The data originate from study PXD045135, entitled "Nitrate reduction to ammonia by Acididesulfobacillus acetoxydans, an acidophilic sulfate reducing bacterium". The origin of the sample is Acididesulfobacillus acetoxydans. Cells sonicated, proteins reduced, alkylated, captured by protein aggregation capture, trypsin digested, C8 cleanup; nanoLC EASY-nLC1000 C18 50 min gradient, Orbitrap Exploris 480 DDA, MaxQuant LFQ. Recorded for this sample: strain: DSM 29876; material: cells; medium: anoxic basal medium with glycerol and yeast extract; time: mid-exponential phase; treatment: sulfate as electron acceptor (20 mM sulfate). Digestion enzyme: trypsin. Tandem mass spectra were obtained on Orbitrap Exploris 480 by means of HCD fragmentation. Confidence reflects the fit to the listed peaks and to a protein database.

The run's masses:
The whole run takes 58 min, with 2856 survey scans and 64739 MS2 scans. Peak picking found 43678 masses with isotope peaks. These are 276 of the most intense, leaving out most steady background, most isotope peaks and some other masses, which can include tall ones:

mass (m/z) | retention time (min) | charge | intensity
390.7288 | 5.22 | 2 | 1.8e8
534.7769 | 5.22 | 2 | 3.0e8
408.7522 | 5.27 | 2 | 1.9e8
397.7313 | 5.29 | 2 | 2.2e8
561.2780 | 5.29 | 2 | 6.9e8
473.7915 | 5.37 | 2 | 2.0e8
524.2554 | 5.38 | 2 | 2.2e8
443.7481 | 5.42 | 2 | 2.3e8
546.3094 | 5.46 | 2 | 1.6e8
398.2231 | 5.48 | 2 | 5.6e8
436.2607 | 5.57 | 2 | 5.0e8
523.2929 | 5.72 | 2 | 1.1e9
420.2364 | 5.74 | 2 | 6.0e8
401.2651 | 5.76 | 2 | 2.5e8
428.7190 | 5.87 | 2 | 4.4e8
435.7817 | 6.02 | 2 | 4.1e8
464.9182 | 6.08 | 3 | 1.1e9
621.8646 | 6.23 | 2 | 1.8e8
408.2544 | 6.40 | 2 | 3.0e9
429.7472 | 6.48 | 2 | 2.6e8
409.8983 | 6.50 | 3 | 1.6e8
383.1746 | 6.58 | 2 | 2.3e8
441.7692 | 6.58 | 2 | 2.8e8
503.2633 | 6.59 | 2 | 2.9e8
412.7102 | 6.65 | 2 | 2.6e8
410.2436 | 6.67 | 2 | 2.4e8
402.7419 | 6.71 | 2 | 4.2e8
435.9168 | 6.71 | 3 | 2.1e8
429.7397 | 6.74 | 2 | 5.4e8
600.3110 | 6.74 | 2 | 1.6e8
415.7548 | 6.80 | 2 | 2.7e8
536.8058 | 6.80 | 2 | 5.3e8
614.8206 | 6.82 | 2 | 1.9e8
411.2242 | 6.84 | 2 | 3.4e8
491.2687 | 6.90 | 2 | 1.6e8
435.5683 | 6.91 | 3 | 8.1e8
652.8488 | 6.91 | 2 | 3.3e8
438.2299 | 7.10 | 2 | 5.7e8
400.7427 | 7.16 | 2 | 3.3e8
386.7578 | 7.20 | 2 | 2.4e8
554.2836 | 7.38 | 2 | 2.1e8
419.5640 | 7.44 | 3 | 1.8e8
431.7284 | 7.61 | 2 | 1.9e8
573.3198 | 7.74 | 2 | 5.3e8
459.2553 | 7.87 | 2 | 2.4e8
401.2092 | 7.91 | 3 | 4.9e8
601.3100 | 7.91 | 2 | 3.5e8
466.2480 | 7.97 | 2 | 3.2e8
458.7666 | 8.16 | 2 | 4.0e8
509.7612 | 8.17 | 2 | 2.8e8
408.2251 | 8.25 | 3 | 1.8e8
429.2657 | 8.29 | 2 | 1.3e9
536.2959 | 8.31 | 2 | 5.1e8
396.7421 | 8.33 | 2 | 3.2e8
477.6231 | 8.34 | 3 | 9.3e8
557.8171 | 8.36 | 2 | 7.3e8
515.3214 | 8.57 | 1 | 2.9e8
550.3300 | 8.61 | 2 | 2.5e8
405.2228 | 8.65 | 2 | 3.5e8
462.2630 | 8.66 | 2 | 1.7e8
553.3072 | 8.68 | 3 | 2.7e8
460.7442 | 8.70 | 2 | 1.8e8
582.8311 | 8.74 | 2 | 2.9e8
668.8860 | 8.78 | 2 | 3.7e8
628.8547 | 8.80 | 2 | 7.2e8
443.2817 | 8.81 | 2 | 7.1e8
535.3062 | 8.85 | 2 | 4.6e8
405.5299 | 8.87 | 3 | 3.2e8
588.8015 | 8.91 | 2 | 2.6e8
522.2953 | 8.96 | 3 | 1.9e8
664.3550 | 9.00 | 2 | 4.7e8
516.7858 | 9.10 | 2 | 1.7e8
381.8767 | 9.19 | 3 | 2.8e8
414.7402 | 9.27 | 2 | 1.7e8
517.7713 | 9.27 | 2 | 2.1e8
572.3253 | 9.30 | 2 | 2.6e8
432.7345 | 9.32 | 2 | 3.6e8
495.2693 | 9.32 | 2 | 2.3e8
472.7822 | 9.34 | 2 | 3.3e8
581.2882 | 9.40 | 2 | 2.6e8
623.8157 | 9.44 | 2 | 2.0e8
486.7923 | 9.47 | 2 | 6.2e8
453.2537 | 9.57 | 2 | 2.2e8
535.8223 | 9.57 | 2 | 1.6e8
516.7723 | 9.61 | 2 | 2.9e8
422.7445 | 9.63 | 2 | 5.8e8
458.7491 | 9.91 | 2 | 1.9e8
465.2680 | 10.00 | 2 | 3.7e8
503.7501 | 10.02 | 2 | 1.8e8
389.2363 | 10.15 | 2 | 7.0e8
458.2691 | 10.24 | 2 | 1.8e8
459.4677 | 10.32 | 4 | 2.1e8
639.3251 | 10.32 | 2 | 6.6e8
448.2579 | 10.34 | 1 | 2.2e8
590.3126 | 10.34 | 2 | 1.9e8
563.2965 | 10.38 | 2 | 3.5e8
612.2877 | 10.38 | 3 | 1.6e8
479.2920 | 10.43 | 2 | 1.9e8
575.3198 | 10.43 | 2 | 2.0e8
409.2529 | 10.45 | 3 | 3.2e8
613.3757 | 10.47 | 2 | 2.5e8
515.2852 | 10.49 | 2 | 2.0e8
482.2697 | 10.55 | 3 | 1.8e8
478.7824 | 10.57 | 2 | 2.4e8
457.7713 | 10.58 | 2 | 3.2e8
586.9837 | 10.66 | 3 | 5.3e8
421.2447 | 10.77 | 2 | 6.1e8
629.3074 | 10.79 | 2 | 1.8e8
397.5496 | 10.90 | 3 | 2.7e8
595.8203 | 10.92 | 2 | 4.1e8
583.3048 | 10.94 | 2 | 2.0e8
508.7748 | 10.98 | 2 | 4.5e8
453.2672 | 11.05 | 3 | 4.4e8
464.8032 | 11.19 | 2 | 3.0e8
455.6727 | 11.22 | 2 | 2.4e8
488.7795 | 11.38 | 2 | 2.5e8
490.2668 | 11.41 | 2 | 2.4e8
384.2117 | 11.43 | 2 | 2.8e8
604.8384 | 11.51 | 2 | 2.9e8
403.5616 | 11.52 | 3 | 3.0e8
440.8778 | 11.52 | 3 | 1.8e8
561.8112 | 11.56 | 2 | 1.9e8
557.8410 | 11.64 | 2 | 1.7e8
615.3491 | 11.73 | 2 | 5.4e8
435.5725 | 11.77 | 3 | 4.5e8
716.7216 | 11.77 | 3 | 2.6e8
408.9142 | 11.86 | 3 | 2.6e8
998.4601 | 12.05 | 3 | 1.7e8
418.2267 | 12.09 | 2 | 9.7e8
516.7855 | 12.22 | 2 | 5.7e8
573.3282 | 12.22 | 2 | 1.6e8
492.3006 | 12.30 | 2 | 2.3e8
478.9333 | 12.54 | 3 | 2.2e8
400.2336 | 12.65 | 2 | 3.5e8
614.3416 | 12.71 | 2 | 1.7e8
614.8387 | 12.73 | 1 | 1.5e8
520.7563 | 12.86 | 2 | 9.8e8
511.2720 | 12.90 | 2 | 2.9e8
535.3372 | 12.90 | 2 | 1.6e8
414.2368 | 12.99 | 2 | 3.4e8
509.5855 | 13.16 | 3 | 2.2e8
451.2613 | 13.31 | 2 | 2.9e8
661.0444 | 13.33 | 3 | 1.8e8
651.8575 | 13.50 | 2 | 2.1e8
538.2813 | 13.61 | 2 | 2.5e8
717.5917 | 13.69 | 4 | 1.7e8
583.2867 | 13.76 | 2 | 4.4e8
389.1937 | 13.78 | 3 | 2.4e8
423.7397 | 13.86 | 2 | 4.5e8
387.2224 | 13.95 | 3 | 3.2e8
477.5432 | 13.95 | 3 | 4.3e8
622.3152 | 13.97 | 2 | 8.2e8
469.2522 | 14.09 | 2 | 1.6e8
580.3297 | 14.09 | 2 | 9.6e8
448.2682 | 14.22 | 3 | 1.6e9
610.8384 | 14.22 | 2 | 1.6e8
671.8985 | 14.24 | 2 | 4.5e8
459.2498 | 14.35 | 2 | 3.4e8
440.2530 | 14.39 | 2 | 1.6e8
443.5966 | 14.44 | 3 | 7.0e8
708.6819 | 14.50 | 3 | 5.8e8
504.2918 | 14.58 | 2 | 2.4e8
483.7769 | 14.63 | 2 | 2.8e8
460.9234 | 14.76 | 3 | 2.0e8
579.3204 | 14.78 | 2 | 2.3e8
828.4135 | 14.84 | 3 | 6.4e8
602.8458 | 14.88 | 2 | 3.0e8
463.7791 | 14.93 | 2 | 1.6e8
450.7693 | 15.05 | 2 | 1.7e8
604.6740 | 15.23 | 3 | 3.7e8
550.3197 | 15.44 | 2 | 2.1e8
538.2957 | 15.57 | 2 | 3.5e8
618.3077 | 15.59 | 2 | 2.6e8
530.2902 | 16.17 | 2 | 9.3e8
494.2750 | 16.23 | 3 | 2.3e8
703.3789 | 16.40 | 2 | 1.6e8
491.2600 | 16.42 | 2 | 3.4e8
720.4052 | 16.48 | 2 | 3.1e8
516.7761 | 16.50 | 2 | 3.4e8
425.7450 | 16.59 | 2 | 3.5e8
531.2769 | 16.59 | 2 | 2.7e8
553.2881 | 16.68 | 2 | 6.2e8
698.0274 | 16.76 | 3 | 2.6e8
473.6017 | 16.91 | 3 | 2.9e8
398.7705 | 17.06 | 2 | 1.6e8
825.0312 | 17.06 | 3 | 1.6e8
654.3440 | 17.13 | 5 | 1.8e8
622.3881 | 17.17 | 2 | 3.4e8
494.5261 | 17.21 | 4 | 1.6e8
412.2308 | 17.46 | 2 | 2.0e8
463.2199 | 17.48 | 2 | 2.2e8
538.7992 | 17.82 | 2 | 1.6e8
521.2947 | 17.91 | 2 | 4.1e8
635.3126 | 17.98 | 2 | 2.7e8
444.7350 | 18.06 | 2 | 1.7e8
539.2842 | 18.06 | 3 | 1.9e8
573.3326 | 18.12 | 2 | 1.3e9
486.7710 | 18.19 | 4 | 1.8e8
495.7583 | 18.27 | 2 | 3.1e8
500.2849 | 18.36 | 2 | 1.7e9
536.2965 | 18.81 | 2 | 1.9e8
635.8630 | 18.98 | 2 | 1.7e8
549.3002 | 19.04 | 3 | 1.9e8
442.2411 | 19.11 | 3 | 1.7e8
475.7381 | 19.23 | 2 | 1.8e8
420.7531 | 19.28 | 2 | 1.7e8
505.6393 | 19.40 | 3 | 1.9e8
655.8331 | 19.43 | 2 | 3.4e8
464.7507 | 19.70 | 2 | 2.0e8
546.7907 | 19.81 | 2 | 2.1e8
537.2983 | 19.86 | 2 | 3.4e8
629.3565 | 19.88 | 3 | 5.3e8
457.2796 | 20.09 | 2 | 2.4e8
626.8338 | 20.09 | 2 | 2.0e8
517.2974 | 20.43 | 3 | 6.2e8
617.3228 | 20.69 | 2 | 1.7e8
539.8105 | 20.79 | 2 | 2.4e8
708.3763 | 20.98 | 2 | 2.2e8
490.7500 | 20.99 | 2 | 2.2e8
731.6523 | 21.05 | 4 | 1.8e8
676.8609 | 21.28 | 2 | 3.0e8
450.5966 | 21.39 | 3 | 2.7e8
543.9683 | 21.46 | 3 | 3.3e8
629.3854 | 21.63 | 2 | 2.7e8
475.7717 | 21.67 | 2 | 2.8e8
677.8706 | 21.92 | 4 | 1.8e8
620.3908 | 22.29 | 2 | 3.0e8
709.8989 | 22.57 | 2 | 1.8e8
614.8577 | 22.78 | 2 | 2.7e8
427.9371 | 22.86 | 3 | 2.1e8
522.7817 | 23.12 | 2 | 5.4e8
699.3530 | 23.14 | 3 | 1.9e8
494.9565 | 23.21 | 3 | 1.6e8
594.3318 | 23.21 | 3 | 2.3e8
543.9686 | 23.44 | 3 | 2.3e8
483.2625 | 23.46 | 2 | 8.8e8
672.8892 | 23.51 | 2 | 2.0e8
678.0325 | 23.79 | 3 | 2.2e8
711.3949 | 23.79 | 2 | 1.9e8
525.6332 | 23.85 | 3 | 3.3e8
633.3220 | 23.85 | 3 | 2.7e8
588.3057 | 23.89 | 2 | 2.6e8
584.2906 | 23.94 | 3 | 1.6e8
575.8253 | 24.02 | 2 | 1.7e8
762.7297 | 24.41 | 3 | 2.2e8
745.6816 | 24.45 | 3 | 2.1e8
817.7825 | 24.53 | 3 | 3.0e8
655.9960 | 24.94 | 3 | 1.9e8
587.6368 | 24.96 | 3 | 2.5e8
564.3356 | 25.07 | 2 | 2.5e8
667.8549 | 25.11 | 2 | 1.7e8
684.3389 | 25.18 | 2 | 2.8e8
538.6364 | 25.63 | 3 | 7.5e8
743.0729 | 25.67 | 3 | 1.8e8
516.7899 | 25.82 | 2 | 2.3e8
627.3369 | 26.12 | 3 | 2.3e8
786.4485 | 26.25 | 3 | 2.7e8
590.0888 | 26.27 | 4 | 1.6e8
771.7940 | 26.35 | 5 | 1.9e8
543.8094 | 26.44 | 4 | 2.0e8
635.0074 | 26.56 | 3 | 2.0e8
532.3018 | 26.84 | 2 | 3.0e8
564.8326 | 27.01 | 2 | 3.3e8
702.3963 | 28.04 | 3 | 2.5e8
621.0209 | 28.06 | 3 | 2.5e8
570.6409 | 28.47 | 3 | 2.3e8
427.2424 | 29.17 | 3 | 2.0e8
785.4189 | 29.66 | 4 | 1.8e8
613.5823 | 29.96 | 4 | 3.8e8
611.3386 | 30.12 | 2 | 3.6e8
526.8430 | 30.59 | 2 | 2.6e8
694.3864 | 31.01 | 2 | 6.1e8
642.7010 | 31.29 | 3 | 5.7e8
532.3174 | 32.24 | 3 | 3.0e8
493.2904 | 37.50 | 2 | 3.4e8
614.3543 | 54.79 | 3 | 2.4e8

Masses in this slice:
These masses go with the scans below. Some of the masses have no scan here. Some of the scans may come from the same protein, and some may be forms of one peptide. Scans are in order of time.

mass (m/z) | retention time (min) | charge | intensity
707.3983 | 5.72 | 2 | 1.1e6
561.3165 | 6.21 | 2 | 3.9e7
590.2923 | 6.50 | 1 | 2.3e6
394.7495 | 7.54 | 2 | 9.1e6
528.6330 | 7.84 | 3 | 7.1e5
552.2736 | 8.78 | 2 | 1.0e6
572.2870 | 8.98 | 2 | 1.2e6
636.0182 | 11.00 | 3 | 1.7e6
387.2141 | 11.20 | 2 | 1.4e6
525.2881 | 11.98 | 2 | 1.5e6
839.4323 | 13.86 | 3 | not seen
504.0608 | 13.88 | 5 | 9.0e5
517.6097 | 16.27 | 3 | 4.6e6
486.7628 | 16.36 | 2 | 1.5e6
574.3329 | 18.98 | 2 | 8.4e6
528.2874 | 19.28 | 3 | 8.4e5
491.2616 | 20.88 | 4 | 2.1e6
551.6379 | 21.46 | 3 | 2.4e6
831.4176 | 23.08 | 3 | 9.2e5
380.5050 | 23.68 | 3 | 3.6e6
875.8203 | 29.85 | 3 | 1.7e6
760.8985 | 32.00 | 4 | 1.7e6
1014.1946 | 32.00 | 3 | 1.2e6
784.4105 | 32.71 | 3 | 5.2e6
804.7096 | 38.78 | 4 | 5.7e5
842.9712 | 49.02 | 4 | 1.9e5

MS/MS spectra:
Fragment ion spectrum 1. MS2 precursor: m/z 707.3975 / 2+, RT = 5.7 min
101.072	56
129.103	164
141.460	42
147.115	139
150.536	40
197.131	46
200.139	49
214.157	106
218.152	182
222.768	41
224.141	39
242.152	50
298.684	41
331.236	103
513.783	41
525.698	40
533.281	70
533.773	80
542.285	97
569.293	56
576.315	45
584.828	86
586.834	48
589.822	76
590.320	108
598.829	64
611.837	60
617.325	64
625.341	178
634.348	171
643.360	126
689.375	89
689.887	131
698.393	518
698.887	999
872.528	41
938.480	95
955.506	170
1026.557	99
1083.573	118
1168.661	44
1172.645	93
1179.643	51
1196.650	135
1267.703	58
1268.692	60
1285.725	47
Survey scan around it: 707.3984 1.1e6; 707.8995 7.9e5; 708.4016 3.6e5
ID: QLNGEREKQIAK (confidence 99%)
From: DGC domain (DEACI_1464, A0A8S0VX32)
Marked peaks: 698.887 [p-NH3^2], 698.393 [p-H2O^2], 218.152 [y2], 625.341 [b11-H2O^2], 634.348 [b11^2], 955.506 [b8], 129.103 [y1-H2O], 147.115 [y1], 1196.650 [b10], 643.360 [y11^2], 1083.573 [b9], 590.320 [b10-NH3^2], 214.157 [a2], 331.236 [y3], 542.285 [b9^2], 938.480 [b8-NH3], 1172.645 [y10], 533.773 [b9-NH3^2], 589.822 [b10-H2O^2], 533.281 [b9-H2O^2], 598.829 [b10^2], 1268.692 [y11-NH3], 1267.703 [y11-H2O], 101.072 [a1], 242.152 [b2], 200.139 [y2-H2O], 586.834 [y10^2], 1285.725 [y11], 1168.661 [a10], 872.528 [y7], 224.141 [b2-H2O]

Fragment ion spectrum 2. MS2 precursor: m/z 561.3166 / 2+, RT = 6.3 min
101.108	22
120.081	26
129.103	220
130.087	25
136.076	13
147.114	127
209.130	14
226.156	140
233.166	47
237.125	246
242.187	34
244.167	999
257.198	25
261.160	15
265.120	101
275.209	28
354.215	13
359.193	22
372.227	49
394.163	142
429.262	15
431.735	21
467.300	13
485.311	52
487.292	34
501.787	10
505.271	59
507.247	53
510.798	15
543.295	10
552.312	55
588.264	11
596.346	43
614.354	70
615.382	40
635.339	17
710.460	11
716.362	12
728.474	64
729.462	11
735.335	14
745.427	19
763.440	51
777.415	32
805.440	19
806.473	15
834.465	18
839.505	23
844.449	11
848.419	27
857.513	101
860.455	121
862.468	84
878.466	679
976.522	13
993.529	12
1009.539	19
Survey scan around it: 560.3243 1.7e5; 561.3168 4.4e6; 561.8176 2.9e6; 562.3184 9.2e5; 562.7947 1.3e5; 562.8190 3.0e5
ID: TYELKKDPK (confidence 99%)
From: Cysteine synthase (DEACI_0293, A0A8S0X182)
Marked peaks: 244.167 [y2], 878.466 [b7], 237.125 [a2], 129.103 [y1-H2O], 394.163 [b3], 226.156 [y2-H2O], 147.114 [y1], 860.455 [b7-H2O], 857.513 [y7], 265.120 [b2], 728.474 [y6], 552.312 [p-H2O^2], 507.247 [b4], 485.311 [internal-LKKD], 763.440 [b6], 372.227 [internal-KKD], 615.382 [y5], 242.187 [internal-LK], 487.292 [y4], 257.198 [internal-KK], 130.087 [y1-NH3], 839.505 [y7-H2O], 101.108 [imm(K)], 359.193 [y3], 745.427 [b6-H2O], 635.339 [b5], 429.262 [y7^2], 510.798 [y8^2], 136.076 [imm(Y)], 710.460 [y6-H2O], 501.787 [y8-H2O^2]

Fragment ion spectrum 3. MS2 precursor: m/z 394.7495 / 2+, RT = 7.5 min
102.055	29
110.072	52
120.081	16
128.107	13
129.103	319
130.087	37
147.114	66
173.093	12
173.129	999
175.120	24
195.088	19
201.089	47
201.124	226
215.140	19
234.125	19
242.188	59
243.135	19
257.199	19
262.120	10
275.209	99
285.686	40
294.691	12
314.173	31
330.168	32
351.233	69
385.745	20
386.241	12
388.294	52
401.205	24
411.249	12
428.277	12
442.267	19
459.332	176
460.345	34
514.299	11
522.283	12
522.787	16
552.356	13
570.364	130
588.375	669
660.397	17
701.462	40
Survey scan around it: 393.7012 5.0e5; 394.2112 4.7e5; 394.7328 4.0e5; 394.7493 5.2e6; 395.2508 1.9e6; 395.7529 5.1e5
ID: SLEALKK (confidence 99%)
From: Pyrrolidone-carboxylate peptidase (pcp, A0A8S0WKR0)
Marked peaks: 173.129 [a2], 588.375 [y5], 129.103 [y1-H2O], 201.124 [b2], 459.332 [y4], 570.364 [y5-H2O], 275.209 [y2], 351.233 [y6^2], 147.114 [y1], 242.188 [internal-LK], 388.294 [y3], 201.089 [internal-EA], 285.686 [y5-H2O^2], 701.462 [y6], 130.087 [y1-NH3], 330.168 [b3], 314.173 [internal-LEA], 102.055 [imm(E)], 401.205 [b4], 385.745 [p-H2O^2], 442.267 [internal-EALK], 215.140 [internal-LE-CO], 257.199 [y2-H2O], 243.135 [internal-LE], 294.691 [y5^2], 173.093 [internal-EA-CO]

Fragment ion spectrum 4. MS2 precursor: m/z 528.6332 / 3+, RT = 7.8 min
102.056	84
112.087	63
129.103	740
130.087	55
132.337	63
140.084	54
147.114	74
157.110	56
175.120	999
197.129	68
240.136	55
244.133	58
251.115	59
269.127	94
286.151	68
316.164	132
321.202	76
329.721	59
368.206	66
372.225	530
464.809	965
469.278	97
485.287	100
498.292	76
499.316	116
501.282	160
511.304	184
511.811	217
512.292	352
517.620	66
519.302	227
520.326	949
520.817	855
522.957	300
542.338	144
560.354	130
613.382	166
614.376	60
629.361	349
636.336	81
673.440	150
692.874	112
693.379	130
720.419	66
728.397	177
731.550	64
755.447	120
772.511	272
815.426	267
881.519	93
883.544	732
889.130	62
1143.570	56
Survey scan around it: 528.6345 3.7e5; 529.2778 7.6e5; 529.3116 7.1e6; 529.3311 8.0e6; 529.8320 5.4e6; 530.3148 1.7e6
ID: KAIKEAQGESGLPGAK (confidence 99%)
From: 3-hydroxy-3-methylglutaryl CoA synthase (DEACI_1865, A0A8S0WFN5)
Marked peaks: 129.103 [y1-H2O], 372.225 [y4], 629.361 [y7], 522.957 [p-NH3^3], 815.426 [y9], 728.397 [y15^2], 542.338 [y6], 693.379 [y14^2 M+1], 692.874 [y14^2], 102.056 [imm(E)], 636.336 [y13^2], 321.202 [b6^2], 147.114 [y1], 1143.570 [y12], 130.087 [y1-NH3]
Apparently also in the isolation window: ERVISGLKR (2+), giving 175.120 [y1], 286.151 [b2], 560.354 [y5], 673.440 [y6], 755.447 [b7], 772.511 [y7], 883.544 [b8]

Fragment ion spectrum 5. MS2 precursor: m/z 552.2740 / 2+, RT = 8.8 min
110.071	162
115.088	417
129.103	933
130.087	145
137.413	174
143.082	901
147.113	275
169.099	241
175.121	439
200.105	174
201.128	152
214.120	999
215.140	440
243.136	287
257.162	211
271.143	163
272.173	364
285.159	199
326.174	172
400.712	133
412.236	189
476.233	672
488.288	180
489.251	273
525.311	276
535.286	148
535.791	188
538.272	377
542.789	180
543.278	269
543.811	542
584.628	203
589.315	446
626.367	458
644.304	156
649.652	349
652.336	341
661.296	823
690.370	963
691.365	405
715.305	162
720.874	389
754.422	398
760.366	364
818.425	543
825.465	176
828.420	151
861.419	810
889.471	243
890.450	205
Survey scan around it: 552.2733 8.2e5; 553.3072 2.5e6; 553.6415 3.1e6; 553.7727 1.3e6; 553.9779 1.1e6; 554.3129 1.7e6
ID: LETVGDNAER (confidence 99%)
From: Hydantoin utilization protein A (DEACI_1481, A0A8S0W2N5)
Marked peaks: 661.296 [y6], 861.419 [y8], 215.140 [a2], 175.121 [y1], 760.366 [y7], 243.136 [b2], 489.251 [y4], 543.278 [p-H2O^2], 326.174 [b3-H2O]

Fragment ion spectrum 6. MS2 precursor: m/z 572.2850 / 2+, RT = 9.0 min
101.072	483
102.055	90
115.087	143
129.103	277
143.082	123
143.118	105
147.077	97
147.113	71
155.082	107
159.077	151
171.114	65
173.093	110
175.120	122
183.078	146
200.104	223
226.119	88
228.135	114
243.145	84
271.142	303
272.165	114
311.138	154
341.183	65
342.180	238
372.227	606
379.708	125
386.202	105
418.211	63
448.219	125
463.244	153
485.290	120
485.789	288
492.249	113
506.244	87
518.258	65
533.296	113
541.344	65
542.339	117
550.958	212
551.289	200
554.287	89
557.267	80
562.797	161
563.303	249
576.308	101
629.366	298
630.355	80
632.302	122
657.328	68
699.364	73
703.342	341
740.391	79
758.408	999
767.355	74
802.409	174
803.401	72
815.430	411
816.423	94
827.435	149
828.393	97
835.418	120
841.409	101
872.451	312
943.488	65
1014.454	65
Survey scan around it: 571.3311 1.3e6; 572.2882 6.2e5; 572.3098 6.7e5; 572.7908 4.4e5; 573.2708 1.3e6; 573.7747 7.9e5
Against scan 4, this peptide measures about 440.32 Da lighter. Shared peaks include scan 4's y1, y4, y7 and y9.
ID: EAQGESGLPGAK (confidence 90%)
From: 3-hydroxy-3-methylglutaryl CoA synthase (DEACI_1865, A0A8S0WFN5)
Marked peaks: 758.408 [y8], 372.227 [y4], 101.072 [imm(Q)], 815.430 [y9], 629.366 [y7], 129.103 [y1-H2O], 311.138 [b3-H2O], 463.244 [y10-H2O^2], 183.078 [b2-H2O], 379.708 [y8^2], 173.093 [a2], 102.055 [a1], 226.119 [internal-PGA], 740.391 [y8-H2O], 147.113 [y1], 943.488 [y10]

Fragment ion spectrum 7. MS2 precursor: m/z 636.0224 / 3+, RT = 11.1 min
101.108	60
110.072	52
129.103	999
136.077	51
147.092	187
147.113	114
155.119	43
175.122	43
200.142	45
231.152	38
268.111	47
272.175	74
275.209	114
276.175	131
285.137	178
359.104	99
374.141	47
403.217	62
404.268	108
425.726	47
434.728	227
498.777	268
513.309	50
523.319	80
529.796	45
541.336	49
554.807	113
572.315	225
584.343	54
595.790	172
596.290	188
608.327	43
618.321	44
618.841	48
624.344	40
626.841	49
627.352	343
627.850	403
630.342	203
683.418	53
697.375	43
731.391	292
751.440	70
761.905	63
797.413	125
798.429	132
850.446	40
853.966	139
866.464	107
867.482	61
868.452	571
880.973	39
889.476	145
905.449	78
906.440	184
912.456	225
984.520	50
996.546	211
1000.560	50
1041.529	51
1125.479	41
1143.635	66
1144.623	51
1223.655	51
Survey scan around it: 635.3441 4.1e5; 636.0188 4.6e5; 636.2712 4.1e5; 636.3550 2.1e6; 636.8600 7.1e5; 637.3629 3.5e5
ID: KAIAEAVDNKDAEYIKK (confidence 99%)
From: Methyltetrahydrofolate:corrinoid/iron-sulfur protein methyltransferase (DEACI_1617, A0A8S0XDE0)
Marked peaks: 129.103 [y1-H2O], 630.342 [p-NH3^3], 889.476 [y16^2], 853.966 [y15^2], 798.429 [b8], 797.413 [y14^2], 275.209 [y2], 147.113 [y1], 554.807 [y9^2], 866.464 [y7], 751.440 [y6], 761.905 [y13^2], 101.108 [a1], 584.343 [b6], 683.418 [b7], 136.077 [imm(Y)], 1223.655 [y10], 513.309 [b5], 200.142 [b2], 697.375 [y12^2], 880.973 [y16-NH3^2]
Apparently also in the isolation window: KFKHTNIMPR (2+), giving 272.175 [y2], 276.175 [b2], 403.217 [y3], 404.268 [b3], 731.391 [y6], 868.452 [y7], 996.546 [y8]

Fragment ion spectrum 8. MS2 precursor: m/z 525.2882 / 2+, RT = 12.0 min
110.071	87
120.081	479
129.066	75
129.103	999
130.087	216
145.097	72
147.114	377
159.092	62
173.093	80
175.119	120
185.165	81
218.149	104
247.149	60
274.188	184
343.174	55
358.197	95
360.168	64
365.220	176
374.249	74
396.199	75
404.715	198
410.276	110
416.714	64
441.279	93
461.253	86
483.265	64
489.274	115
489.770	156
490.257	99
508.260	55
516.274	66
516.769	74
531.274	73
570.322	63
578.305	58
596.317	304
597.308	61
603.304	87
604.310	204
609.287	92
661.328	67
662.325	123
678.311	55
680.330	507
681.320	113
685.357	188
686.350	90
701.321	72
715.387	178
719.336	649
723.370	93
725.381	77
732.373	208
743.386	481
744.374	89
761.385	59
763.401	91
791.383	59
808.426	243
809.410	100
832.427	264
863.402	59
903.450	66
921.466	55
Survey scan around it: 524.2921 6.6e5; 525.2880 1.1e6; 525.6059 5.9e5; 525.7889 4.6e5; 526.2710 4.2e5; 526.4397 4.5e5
ID: AGLKAEDFAK (confidence 99%)
From: 3-hydroxy-3-methylglutaryl CoA synthase (DEACI_1865, A0A8S0WFN5)
Marked peaks: 129.103 [y1-H2O], 680.330 [y6], 120.081 [imm(F)], 147.114 [y1], 832.427 [b8], 808.426 [y7], 130.087 [y1-NH3], 404.715 [y7^2], 685.357 [b7], 365.220 [y3], 489.770 [y9^2], 662.325 [y6-H2O], 218.149 [y2], 441.279 [b5], 609.287 [y5], 461.253 [y8^2], 129.066 [b2], 396.199 [y7-NH3^2], 516.769 [p-NH3^2], 516.274 [p-H2O^2], 903.450 [b9], 416.714 [b8^2], 570.322 [b6], 791.383 [y7-NH3], 343.174 [b7^2]
Apparently also in the isolation window: EGRPVGFIDDDRAK (3+), giving 374.249 [y3], 596.317 [b6], 604.310 [y5], 719.336 [y6], 743.386 [b7]

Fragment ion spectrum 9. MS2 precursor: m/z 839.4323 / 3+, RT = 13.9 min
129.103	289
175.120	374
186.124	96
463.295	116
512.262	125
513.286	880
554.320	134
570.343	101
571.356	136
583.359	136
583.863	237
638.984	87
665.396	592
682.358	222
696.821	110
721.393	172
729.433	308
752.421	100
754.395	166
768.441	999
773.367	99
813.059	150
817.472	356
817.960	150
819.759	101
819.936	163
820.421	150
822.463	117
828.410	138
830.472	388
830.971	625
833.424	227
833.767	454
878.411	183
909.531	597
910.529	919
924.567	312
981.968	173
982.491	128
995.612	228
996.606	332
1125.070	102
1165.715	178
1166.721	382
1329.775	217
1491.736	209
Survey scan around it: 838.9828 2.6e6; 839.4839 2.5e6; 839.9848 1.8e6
ID: LRDSYGADQVVATDIRSDKNHR (confidence 60%)
From: L-threonine 3-dehydrogenase, mitochondrial (DEACI_1360, A0A8S0XVZ4), if the peptide is right
Marked peaks: 513.286 [y8^2], 833.767 [p-NH3^3], 175.120 [y1], 833.424 [p-H2O^3], 1491.736 [b14], 878.411 [b8], 981.968 [b18^2], 819.936 [y14^2], 554.320 [y4]

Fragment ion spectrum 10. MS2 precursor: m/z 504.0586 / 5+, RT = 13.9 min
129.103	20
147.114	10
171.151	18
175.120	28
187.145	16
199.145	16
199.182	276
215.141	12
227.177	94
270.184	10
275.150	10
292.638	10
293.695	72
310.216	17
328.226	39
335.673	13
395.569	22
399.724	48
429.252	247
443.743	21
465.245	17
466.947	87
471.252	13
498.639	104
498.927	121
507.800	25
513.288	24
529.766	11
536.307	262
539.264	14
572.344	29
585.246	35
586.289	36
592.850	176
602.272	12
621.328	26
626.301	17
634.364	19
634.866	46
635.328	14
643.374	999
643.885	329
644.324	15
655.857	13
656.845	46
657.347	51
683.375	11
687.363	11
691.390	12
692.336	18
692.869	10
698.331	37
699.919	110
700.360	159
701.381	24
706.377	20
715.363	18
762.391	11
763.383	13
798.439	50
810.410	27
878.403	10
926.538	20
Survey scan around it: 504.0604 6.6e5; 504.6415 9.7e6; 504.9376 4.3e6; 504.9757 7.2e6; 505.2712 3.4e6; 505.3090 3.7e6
ID: LRDSYGADQVVATDIRSDKNHR (confidence 90%)
From: L-threonine 3-dehydrogenase, mitochondrial (DEACI_1360, A0A8S0XVZ4)
Marked peaks: 536.307 [y4-H2O], 657.347 [y11^2 M+1], 656.845 [y11^2], 175.120 [y1], 621.328 [y10^2], 513.288 [y8^2], 706.377 [y12^2], 692.336 [b6], 635.328 [b5], 471.252 [y12^3], 763.383 [b7], 878.403 [b8]
Apparently also in the isolation window: QAMRDIPEGPVTAK (3+), giving 147.114 [y1], 572.344 [y6], 602.272 [b5], 715.363 [b6], 798.439 [y8]

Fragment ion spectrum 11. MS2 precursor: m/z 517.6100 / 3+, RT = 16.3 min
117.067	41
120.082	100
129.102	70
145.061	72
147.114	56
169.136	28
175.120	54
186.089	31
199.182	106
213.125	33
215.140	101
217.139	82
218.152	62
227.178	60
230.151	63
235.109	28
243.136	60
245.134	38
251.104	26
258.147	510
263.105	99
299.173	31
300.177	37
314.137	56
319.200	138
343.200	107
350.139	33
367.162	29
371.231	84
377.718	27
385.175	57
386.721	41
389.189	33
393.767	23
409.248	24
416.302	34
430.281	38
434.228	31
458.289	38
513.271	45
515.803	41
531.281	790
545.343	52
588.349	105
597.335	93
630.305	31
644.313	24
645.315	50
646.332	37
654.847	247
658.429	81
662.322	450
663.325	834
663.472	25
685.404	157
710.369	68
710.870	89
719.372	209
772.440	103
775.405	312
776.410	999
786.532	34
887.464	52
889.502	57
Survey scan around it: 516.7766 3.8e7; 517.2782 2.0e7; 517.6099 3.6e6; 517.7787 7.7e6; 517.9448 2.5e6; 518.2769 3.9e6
ID: IEDYDEKIEKLR (confidence 99%)
From: Cysteine synthase (DEACI_0293, A0A8S0X182)
Marked peaks: 654.847 [y10^2], 719.372 [y11^2], 215.140 [a2], 597.335 [y9^2], 710.870 [y11-H2O^2 M+1], 658.429 [y5], 710.369 [y11-H2O^2], 243.136 [b2], 175.120 [y1], 545.343 [y4], 515.803 [y8^2], 458.289 [y7^2], 646.332 [y10-NH3^2], 416.302 [y3], 786.532 [y6], 393.767 [y6^2]
Apparently also in the isolation window: SGIIMPDTAK (2+), giving 145.061 [b2], 147.114 [y1], 218.152 [y2], 258.147 [b3], 319.200 [y3], 371.231 [b4], 434.228 [y4], 531.281 [y5], 662.322 [y6], 775.405 [y7]

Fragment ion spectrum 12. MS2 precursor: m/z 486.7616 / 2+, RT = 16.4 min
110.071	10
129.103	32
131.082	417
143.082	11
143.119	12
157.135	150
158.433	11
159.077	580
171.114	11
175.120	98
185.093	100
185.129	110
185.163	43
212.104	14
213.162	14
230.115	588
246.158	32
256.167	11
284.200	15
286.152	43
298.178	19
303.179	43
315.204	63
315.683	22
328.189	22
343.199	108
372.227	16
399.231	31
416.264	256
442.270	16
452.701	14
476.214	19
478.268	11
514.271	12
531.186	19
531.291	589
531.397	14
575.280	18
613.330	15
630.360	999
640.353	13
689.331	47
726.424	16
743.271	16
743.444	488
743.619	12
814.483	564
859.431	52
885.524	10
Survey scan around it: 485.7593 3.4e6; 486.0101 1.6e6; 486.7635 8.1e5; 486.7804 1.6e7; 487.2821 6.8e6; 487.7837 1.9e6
ID: IGINVDDAR (confidence 90%)
From: Pyrrolidone-carboxylate peptidase (pcp, A0A8S0WKR0)
Marked peaks: 175.120 [y1], 859.431 [y8], 689.331 [y6], 246.158 [y2], 476.214 [y4], 575.280 [y5], 284.200 [b3], 143.119 [a2], 171.114 [b2]
Apparently also in the isolation window: SAALVDIQR (2+), giving 159.077 [b2], 230.115 [b3], 303.179 [y2], 343.199 [b4], 416.264 [y3], 442.270 [b5], 531.291 [y4], 630.360 [y5], 743.444 [y6], 814.483 [y7], 885.524 [y8]

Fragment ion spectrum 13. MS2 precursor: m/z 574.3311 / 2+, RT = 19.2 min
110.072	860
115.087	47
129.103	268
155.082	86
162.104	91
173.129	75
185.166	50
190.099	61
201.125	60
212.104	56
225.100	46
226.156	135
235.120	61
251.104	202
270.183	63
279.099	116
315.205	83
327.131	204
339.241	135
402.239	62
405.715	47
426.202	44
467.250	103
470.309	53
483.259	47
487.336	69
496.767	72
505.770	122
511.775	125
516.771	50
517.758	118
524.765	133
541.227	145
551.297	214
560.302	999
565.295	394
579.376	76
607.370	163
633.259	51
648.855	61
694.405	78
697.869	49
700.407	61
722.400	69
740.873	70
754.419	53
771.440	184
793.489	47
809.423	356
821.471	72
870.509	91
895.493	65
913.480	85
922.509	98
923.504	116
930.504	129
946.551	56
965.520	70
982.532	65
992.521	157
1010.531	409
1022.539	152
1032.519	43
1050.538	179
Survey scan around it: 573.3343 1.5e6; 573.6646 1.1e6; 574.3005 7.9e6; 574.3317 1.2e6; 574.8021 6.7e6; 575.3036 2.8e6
ID: PKIPFGPTYK (confidence 90%)
From: Cysteine synthase (DEACI_0293, A0A8S0X182)
Marked peaks: 809.423 [y7], 129.103 [y1-H2O], 339.241 [b3], 226.156 [b2], 922.509 [y8]

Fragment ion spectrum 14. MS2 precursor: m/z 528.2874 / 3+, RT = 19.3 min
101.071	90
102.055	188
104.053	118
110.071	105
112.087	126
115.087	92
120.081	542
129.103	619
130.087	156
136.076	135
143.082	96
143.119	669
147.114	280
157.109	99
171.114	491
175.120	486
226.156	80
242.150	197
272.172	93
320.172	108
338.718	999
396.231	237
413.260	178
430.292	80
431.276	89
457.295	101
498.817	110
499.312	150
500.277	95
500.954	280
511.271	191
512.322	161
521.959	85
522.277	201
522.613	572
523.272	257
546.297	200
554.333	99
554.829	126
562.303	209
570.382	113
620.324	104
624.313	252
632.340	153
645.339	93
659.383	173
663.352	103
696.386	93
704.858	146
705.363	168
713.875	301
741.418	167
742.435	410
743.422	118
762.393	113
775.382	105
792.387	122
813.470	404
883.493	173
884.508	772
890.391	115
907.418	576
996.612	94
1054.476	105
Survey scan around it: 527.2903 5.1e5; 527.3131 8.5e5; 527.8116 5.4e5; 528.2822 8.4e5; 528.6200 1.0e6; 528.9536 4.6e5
ID: RYLETEDFVVRR (confidence 99%)
From: Cysteine synthase (DEACI_0293, A0A8S0X182)
Marked peaks: 338.718 [y5^2], 907.418 [b7], 522.613 [p-NH3^3], 120.081 [imm(F)], 175.120 [y1], 713.875 [y11^2], 396.231 [y6^2], 562.303 [b4], 522.277 [p-H2O^3], 511.271 [y8^2], 102.055 [imm(E)], 413.260 [y3-NH3], 705.363 [y11-NH3^2], 512.322 [y4-NH3], 632.340 [y10^2], 704.858 [b11^2], 136.076 [imm(Y)], 112.087 [imm(R-NH3)], 792.387 [b6], 890.391 [b7-NH3], 320.172 [b2], 1054.476 [b8], 663.352 [b5], 157.109 [y1-H2O], 645.339 [b5-H2O], 430.292 [y3]

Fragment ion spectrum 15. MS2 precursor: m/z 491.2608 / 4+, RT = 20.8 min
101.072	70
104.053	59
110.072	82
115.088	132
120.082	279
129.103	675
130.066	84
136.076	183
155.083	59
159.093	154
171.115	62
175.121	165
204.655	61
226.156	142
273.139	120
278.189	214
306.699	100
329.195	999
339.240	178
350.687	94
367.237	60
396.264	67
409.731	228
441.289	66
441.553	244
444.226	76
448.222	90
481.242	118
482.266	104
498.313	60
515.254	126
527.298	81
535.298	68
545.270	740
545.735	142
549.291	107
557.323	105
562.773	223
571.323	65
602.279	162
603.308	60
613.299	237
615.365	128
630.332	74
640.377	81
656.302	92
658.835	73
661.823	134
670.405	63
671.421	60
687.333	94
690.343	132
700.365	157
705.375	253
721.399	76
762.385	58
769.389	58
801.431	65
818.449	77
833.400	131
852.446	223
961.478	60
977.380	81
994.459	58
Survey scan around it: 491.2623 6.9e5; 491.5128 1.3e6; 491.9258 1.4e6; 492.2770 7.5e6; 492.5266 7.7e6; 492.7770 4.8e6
ID: PKIPFGPTYKEM[Oxidation]LDPGR (confidence 99%)
From: Cysteine synthase (DEACI_0293, A0A8S0X182)
Marked peaks: 329.195 [y3], 120.082 [imm(F)], 441.553 [y11^3], 613.299 [y10^2], 562.773 [y9^2], 136.076 [imm(Y)], 339.240 [b3], 175.121 [y1], 226.156 [b2], 661.823 [y11^2], 690.343 [y12^2], 481.242 [y8^2], 640.377 [b6], 444.226 [y4], 961.478 [y8], 104.053 [imm(M)], 769.389 [y7-CH4SO]

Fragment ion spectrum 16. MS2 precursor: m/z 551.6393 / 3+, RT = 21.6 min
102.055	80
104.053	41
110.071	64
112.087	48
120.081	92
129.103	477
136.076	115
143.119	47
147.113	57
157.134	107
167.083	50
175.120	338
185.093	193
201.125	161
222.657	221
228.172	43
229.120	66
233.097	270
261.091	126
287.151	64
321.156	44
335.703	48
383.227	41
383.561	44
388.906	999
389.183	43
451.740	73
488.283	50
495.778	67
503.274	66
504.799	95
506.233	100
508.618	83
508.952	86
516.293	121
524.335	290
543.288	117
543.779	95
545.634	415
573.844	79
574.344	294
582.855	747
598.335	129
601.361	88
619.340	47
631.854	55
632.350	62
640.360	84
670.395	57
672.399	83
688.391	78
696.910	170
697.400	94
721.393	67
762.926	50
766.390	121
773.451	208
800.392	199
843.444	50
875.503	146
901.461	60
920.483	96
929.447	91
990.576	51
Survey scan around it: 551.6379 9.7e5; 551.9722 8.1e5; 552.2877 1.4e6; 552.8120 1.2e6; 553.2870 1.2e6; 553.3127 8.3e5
ID: EMLDPGRIAPEIRR (confidence 90%)
From: Cysteine synthase (DEACI_0293, A0A8S0X182)
Marked peaks: 582.855 [y10^2], 545.634 [p-H2O^3], 175.120 [y1], 574.344 [y10-NH3^2], 233.097 [a2], 222.657 [y3^2], 696.910 [y12^2], 261.091 [b2], 508.952 [y13^3 M+1], 640.360 [y11^2], 508.618 [y13^3], 102.055 [a1], 573.844 [y10-H2O^2], 688.391 [y12-NH3^2], 632.350 [y11-NH3^2 M+1], 670.395 [y5], 631.854 [y11-NH3^2], 335.703 [y5^2], 112.087 [imm(R-NH3)], 104.053 [imm(M)]

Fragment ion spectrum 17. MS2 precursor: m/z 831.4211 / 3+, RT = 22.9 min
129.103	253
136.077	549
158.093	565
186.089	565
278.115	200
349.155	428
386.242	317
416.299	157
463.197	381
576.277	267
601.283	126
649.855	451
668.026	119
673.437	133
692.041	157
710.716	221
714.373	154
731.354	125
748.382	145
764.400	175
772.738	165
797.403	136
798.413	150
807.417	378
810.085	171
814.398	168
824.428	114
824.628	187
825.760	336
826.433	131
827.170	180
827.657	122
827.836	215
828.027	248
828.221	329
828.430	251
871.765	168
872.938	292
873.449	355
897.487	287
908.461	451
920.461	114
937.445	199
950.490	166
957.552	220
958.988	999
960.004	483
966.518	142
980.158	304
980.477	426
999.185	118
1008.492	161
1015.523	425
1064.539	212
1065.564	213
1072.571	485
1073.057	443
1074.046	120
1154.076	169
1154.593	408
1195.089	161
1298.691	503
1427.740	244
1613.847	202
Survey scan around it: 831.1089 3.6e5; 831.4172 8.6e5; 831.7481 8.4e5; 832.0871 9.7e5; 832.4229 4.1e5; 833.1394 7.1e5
ID: NAYNITAMSVEPEDFHKEIRK (confidence 99%)
From: L-threonine 3-dehydrogenase, mitochondrial (DEACI_1360, A0A8S0XVZ4)
Marked peaks: 958.988 [y16^2], 186.089 [b2], 158.093 [a2], 136.077 [imm(Y)], 1298.691 [y10], 1072.571 [y8], 649.855 [y10^2], 908.461 [y15^2], 349.155 [b3], 1015.523 [y17^2], 463.197 [b4], 807.417 [y13^2], 872.938 [y14^2], 576.277 [b5], 129.103 [y1-H2O], 1427.740 [y11], 957.552 [y7], 1613.847 [y13], 278.115 [internal-YN], 1154.076 [y19^2], 416.299 [y3], 714.373 [y11^2], 798.413 [y13-H2O^2], 673.437 [y5]

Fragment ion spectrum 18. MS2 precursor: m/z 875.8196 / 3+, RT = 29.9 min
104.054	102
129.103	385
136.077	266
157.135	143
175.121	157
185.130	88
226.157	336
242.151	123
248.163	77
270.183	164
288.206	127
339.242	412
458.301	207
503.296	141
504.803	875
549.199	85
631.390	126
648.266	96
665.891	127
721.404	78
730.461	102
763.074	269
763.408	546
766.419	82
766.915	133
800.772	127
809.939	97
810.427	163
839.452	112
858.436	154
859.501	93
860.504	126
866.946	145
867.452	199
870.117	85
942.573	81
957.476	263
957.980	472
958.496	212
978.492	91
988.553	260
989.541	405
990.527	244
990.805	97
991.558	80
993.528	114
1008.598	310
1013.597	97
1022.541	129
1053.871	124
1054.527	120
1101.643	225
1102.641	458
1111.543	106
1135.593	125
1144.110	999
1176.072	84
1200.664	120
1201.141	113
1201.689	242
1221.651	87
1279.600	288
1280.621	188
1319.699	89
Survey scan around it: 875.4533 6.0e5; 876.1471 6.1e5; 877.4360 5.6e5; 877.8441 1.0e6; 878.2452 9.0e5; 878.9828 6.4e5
Against scan 15, the neutral mass is about 663.42 Da heavier. Recurring here: that scan's b2, b3 and y1. Shifted by that mass, divided by the ion's charge: scan 15's y11^2 to 993.528 (y17^2 here).
ID: PKIPFGPTYKEMLDPGRIAPEIR (confidence 90%)
From: Cysteine synthase (DEACI_0293, A0A8S0X182)
Marked peaks: 1144.110 [y20^2], 504.803 [y9^2], 763.408 [y20^3 M+1], 339.242 [b3], 226.157 [b2], 1008.598 [y9], 763.074 [y20^3], 136.077 [imm(Y)], 175.121 [y1], 800.772 [y21^3], 288.206 [y2], 1135.593 [y20-NH3^2], 1200.664 [y21^2], 993.528 [y17^2], 104.054 [imm(M)]

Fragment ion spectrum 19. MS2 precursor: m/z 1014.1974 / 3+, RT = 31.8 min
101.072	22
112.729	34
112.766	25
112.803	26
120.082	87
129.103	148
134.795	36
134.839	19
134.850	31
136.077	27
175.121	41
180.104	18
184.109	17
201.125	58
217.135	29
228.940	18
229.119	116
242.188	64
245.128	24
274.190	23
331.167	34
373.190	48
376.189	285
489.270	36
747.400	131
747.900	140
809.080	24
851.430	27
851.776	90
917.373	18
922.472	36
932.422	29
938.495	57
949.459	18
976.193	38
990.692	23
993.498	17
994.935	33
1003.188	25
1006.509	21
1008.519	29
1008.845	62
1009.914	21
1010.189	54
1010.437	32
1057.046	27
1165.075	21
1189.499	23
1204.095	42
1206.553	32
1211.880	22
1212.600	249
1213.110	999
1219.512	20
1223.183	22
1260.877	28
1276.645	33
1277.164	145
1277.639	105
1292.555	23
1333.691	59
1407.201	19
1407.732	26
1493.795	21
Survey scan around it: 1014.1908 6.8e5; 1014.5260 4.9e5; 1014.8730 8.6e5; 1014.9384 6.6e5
ID: DIFLKPNTENIFDFRGPEAKEQLYR (confidence 90%)
From: Cysteine synthase (DEACI_0293, A0A8S0X182)
Marked peaks: 376.189 [b3], 1212.600 [y20^2], 747.900 [y12^2 M+1], 747.400 [y12^2], 229.119 [b2], 120.082 [imm(F)], 1008.845 [p-NH3^3 M+1], 201.125 [a2], 1204.095 [y20-NH3^2], 175.121 [y1], 489.270 [b4], 1276.645 [y21^2], 1008.519 [p-NH3^3], 136.077 [imm(Y)], 101.072 [imm(Q)], 1493.795 [y12]

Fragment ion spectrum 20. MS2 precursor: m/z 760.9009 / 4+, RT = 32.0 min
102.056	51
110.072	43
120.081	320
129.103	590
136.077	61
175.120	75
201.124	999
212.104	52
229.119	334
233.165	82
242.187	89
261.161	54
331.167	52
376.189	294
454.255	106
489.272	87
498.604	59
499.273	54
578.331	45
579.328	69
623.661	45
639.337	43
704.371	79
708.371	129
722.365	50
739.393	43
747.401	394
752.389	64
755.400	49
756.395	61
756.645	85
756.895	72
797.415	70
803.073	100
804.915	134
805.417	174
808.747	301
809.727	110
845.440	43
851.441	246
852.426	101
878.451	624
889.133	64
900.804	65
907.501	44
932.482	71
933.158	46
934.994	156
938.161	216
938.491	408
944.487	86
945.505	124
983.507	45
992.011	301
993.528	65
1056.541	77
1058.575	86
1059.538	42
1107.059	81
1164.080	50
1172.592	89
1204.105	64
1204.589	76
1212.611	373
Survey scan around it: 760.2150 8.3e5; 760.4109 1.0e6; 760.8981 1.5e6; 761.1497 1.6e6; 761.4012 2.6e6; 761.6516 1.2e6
The same neutral mass as scan 19, at another charge and at about the same time. Shared peaks include that scan's b2, b3, b4, y1, y12^2 and y20^2.
ID: DIFLKPNTENIFDFRGPEAKEQLYR (confidence 99%)
From: Cysteine synthase (DEACI_0293, A0A8S0X182)
Marked peaks: 201.124 [a2], 878.451 [y14^2], 938.491 [y23^3 M+1], 747.401 [y12^2], 1212.611 [y20^2], 229.119 [b2], 120.081 [imm(F)], 808.747 [y20^3], 992.011 [y16^2], 376.189 [b3], 851.441 [y21^3], 938.161 [y23^3], 805.417 [y13^2 M+1], 934.994 [y15^2], 804.915 [y13^2], 708.371 [y5], 454.255 [y7^2], 1172.592 [b10], 242.187 [internal-LK], 489.272 [b4], 756.645 [p-NH3^4], 233.165 [internal-IF-CO], 1107.059 [y18^2], 1056.541 [y17^2], 175.120 [y1], 756.895 [p-NH3^4 M+1], 579.328 [y4], 1204.105 [y20-NH3^2], 889.133 [y22^3], 756.395 [p-H2O^4], 136.077 [imm(Y)], 498.604 [y12^3], 261.161 [internal-IF], 212.104 [internal-PN], 102.056 [imm(E)], 1164.080 [y19^2], 983.507 [y16-NH3^2], 623.661 [y15^3], 907.501 [y7]

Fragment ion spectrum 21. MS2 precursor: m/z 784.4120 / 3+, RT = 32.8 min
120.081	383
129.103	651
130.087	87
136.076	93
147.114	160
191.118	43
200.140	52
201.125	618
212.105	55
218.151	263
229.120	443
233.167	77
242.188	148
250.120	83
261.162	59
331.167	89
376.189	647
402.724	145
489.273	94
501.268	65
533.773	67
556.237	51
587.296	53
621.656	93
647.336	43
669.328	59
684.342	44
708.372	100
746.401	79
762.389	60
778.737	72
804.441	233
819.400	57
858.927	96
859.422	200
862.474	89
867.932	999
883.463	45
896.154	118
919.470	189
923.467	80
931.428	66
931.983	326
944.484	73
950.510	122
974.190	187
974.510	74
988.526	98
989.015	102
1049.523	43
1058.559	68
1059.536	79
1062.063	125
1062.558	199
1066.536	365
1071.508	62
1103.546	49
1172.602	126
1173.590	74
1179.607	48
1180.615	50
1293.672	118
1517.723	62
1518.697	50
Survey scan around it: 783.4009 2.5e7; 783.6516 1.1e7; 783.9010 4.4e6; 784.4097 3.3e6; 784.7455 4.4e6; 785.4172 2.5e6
Against scan 19, the neutral mass is about 689.36 Da lighter. Shared peaks include scan 19's b2, b3 and b4. Moved by the same mass, divided by the ion's charge: scan 19's y12 to 804.441 (y7 here), y12^2 to 402.724 (y7^2 here), y20^2 to 867.932 (y15^2 here), y21^2 to 931.983 (y16^2 here).
ID: DIFLKPNTENIFDFRGPEAK (confidence 99%)
From: Cysteine synthase (DEACI_0293, A0A8S0X182)
Marked peaks: 867.932 [y15^2], 129.103 [y1-H2O], 376.189 [b3], 201.125 [a2], 229.120 [b2], 120.081 [imm(F)], 1066.536 [y9], 931.983 [y16^2], 218.151 [y2], 804.441 [y7], 859.422 [y15-NH3^2], 1062.558 [y18^2 M+1], 919.470 [y8], 147.114 [y1], 242.188 [internal-LK], 402.724 [y7^2], 1172.602 [b10], 1062.063 [y18^2], 1293.672 [y11], 708.372 [b12-NH3^2], 988.526 [y17^2], 858.927 [y15-H2O^2], 489.273 [b4], 130.087 [y1-NH3], 923.467 [y16-NH3^2], 233.167 [internal-IF-CO], 778.737 [p-NH3^3], 1058.559 [b9], 533.773 [y9^2], 501.268 [y5], 762.389 [y13^2], 261.162 [internal-IF], 669.328 [internal-PNTENI], 819.400 [y14^2], 212.105 [internal-PN], 200.140 [y2-H2O], 556.237 [internal-PNTEN], 647.336 [y11^2]

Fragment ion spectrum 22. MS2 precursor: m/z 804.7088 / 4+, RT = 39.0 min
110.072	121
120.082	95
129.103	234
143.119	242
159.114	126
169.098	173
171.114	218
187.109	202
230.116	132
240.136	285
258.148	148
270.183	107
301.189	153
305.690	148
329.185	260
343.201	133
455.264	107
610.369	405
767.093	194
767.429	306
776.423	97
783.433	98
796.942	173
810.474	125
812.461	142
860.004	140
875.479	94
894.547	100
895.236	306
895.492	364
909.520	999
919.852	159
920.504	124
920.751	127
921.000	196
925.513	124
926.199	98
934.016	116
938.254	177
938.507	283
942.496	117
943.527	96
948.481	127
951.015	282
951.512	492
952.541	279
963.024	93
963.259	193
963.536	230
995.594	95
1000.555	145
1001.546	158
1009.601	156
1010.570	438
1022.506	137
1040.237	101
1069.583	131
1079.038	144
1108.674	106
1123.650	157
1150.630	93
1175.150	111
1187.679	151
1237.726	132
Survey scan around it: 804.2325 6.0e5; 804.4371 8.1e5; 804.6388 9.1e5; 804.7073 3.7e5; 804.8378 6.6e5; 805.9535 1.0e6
ID: VSAALTEAVDEIIGKPAAKDLLTPTTPPAGIR (confidence 90%)
From: DGC domain (DEACI_1464, A0A8S0VX32)
Marked peaks: 909.520 [y9], 1010.570 [y10], 610.369 [y6], 767.429 [y15-NH3^2], 240.136 [b3-H2O], 952.541 [y19^2], 329.185 [b4], 187.109 [b2], 169.098 [b2-H2O], 1123.650 [y11], 301.189 [a4], 1187.679 [y23^2], 305.690 [y6^2], 258.148 [b3], 812.461 [y8], 860.004 [y17^2], 343.201 [internal-SAAL], 230.116 [internal-SAA], 159.114 [a2], 925.513 [y27^3], 455.264 [y9^2]

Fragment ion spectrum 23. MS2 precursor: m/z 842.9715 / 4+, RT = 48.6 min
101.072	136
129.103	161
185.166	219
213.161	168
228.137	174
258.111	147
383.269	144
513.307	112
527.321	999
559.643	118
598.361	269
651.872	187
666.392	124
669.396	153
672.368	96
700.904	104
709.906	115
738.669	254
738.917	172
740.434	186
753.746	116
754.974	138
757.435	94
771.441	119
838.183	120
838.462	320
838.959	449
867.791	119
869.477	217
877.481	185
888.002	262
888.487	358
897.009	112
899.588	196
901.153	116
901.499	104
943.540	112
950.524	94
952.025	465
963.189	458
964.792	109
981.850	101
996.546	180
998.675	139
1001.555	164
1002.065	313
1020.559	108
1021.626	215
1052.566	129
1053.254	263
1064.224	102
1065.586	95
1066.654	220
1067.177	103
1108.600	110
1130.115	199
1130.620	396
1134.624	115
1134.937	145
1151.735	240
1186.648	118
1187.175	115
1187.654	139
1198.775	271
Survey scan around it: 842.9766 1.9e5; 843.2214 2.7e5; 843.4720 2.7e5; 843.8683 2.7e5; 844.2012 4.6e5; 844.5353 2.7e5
ID: no peptide assigned

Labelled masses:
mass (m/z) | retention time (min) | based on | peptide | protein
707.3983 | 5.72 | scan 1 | QLNGEREKQIAK | DGC domain (A0A8S0VX32)
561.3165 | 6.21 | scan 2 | TYELKKDPK | Cysteine synthase (A0A8S0X182)
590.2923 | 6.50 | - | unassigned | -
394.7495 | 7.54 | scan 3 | SLEALKK | pcp
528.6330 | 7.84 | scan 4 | KAIKEAQGESGLPGAK | 3-hydroxy-3-methylglutaryl CoA synthase (A0A8S0WFN5)
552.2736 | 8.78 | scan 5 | LETVGDNAER | Hydantoin utilization protein A (A0A8S0W2N5)
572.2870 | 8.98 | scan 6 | EAQGESGLPGAK | 3-hydroxy-3-methylglutaryl CoA synthase (A0A8S0WFN5)
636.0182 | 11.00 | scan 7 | KAIAEAVDNKDAEYIKK | Methyltetrahydrofolate:corrinoid/iron-sulfur protein methyltransferase (A0A8S0XDE0)
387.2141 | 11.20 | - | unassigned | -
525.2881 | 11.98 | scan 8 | AGLKAEDFAK | 3-hydroxy-3-methylglutaryl CoA synthase (A0A8S0WFN5)
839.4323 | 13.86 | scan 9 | LRDSYGADQVVATDIRSDKNHR (uncertain) | L-threonine 3-dehydrogenase, mitochondrial (A0A8S0XVZ4), if the peptide is right
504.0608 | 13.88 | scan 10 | LRDSYGADQVVATDIRSDKNHR | L-threonine 3-dehydrogenase, mitochondrial (A0A8S0XVZ4)
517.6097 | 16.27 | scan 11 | IEDYDEKIEKLR | Cysteine synthase (A0A8S0X182)
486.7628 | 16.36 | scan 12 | IGINVDDAR | pcp
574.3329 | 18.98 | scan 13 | PKIPFGPTYK | Cysteine synthase (A0A8S0X182)
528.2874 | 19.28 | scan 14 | RYLETEDFVVRR | Cysteine synthase (A0A8S0X182)
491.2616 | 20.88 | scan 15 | PKIPFGPTYKEM[Oxidation]LDPGR | Cysteine synthase (A0A8S0X182)
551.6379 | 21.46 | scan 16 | EMLDPGRIAPEIRR | Cysteine synthase (A0A8S0X182)
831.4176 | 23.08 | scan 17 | NAYNITAMSVEPEDFHKEIRK | L-threonine 3-dehydrogenase, mitochondrial (A0A8S0XVZ4)
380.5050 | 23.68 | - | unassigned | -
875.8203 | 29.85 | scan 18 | PKIPFGPTYKEMLDPGRIAPEIR | Cysteine synthase (A0A8S0X182)
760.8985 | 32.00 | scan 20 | DIFLKPNTENIFDFRGPEAKEQLYR | Cysteine synthase (A0A8S0X182)
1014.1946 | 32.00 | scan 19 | DIFLKPNTENIFDFRGPEAKEQLYR | Cysteine synthase (A0A8S0X182)
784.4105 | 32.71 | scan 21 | DIFLKPNTENIFDFRGPEAK | Cysteine synthase (A0A8S0X182)
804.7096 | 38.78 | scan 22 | VSAALTEAVDEIIGKPAAKDLLTPTTPPAGIR | DGC domain (A0A8S0VX32)
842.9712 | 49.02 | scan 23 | unassigned | -

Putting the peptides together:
- Scans 1 and 22: 2 peptides of DGC domain (DEACI_1464, A0A8S0VX32). These scans cover residues 109-152 of its 154 residues.
- Scans 2, 11, 13, 14, 15, 16, 18, 19, 20 and 21: 9 peptides of Cysteine synthase (DEACI_0293, A0A8S0X182). These scans cover residues 2-25, 169-177, 368-379, 383-407 and 439-450 of its 450 residues.
- Scans 3 and 12: 2 peptides of Pyrrolidone-carboxylate peptidase (pcp, A0A8S0WKR0). These scans cover residues 114-120 and 147-155 of its 280 residues.
- Scans 4, 6 and 8: 3 peptides of 3-hydroxy-3-methylglutaryl CoA synthase (DEACI_1865, A0A8S0WFN5). These scans cover residues 19-34 and 211-220 of its 471 residues.
- Scans 10 and 17: 2 peptides of L-threonine 3-dehydrogenase, mitochondrial (DEACI_1360, A0A8S0XVZ4). These scans cover residues 21-42 and 237-257 of its 319 residues. Scan 9 may belong here too.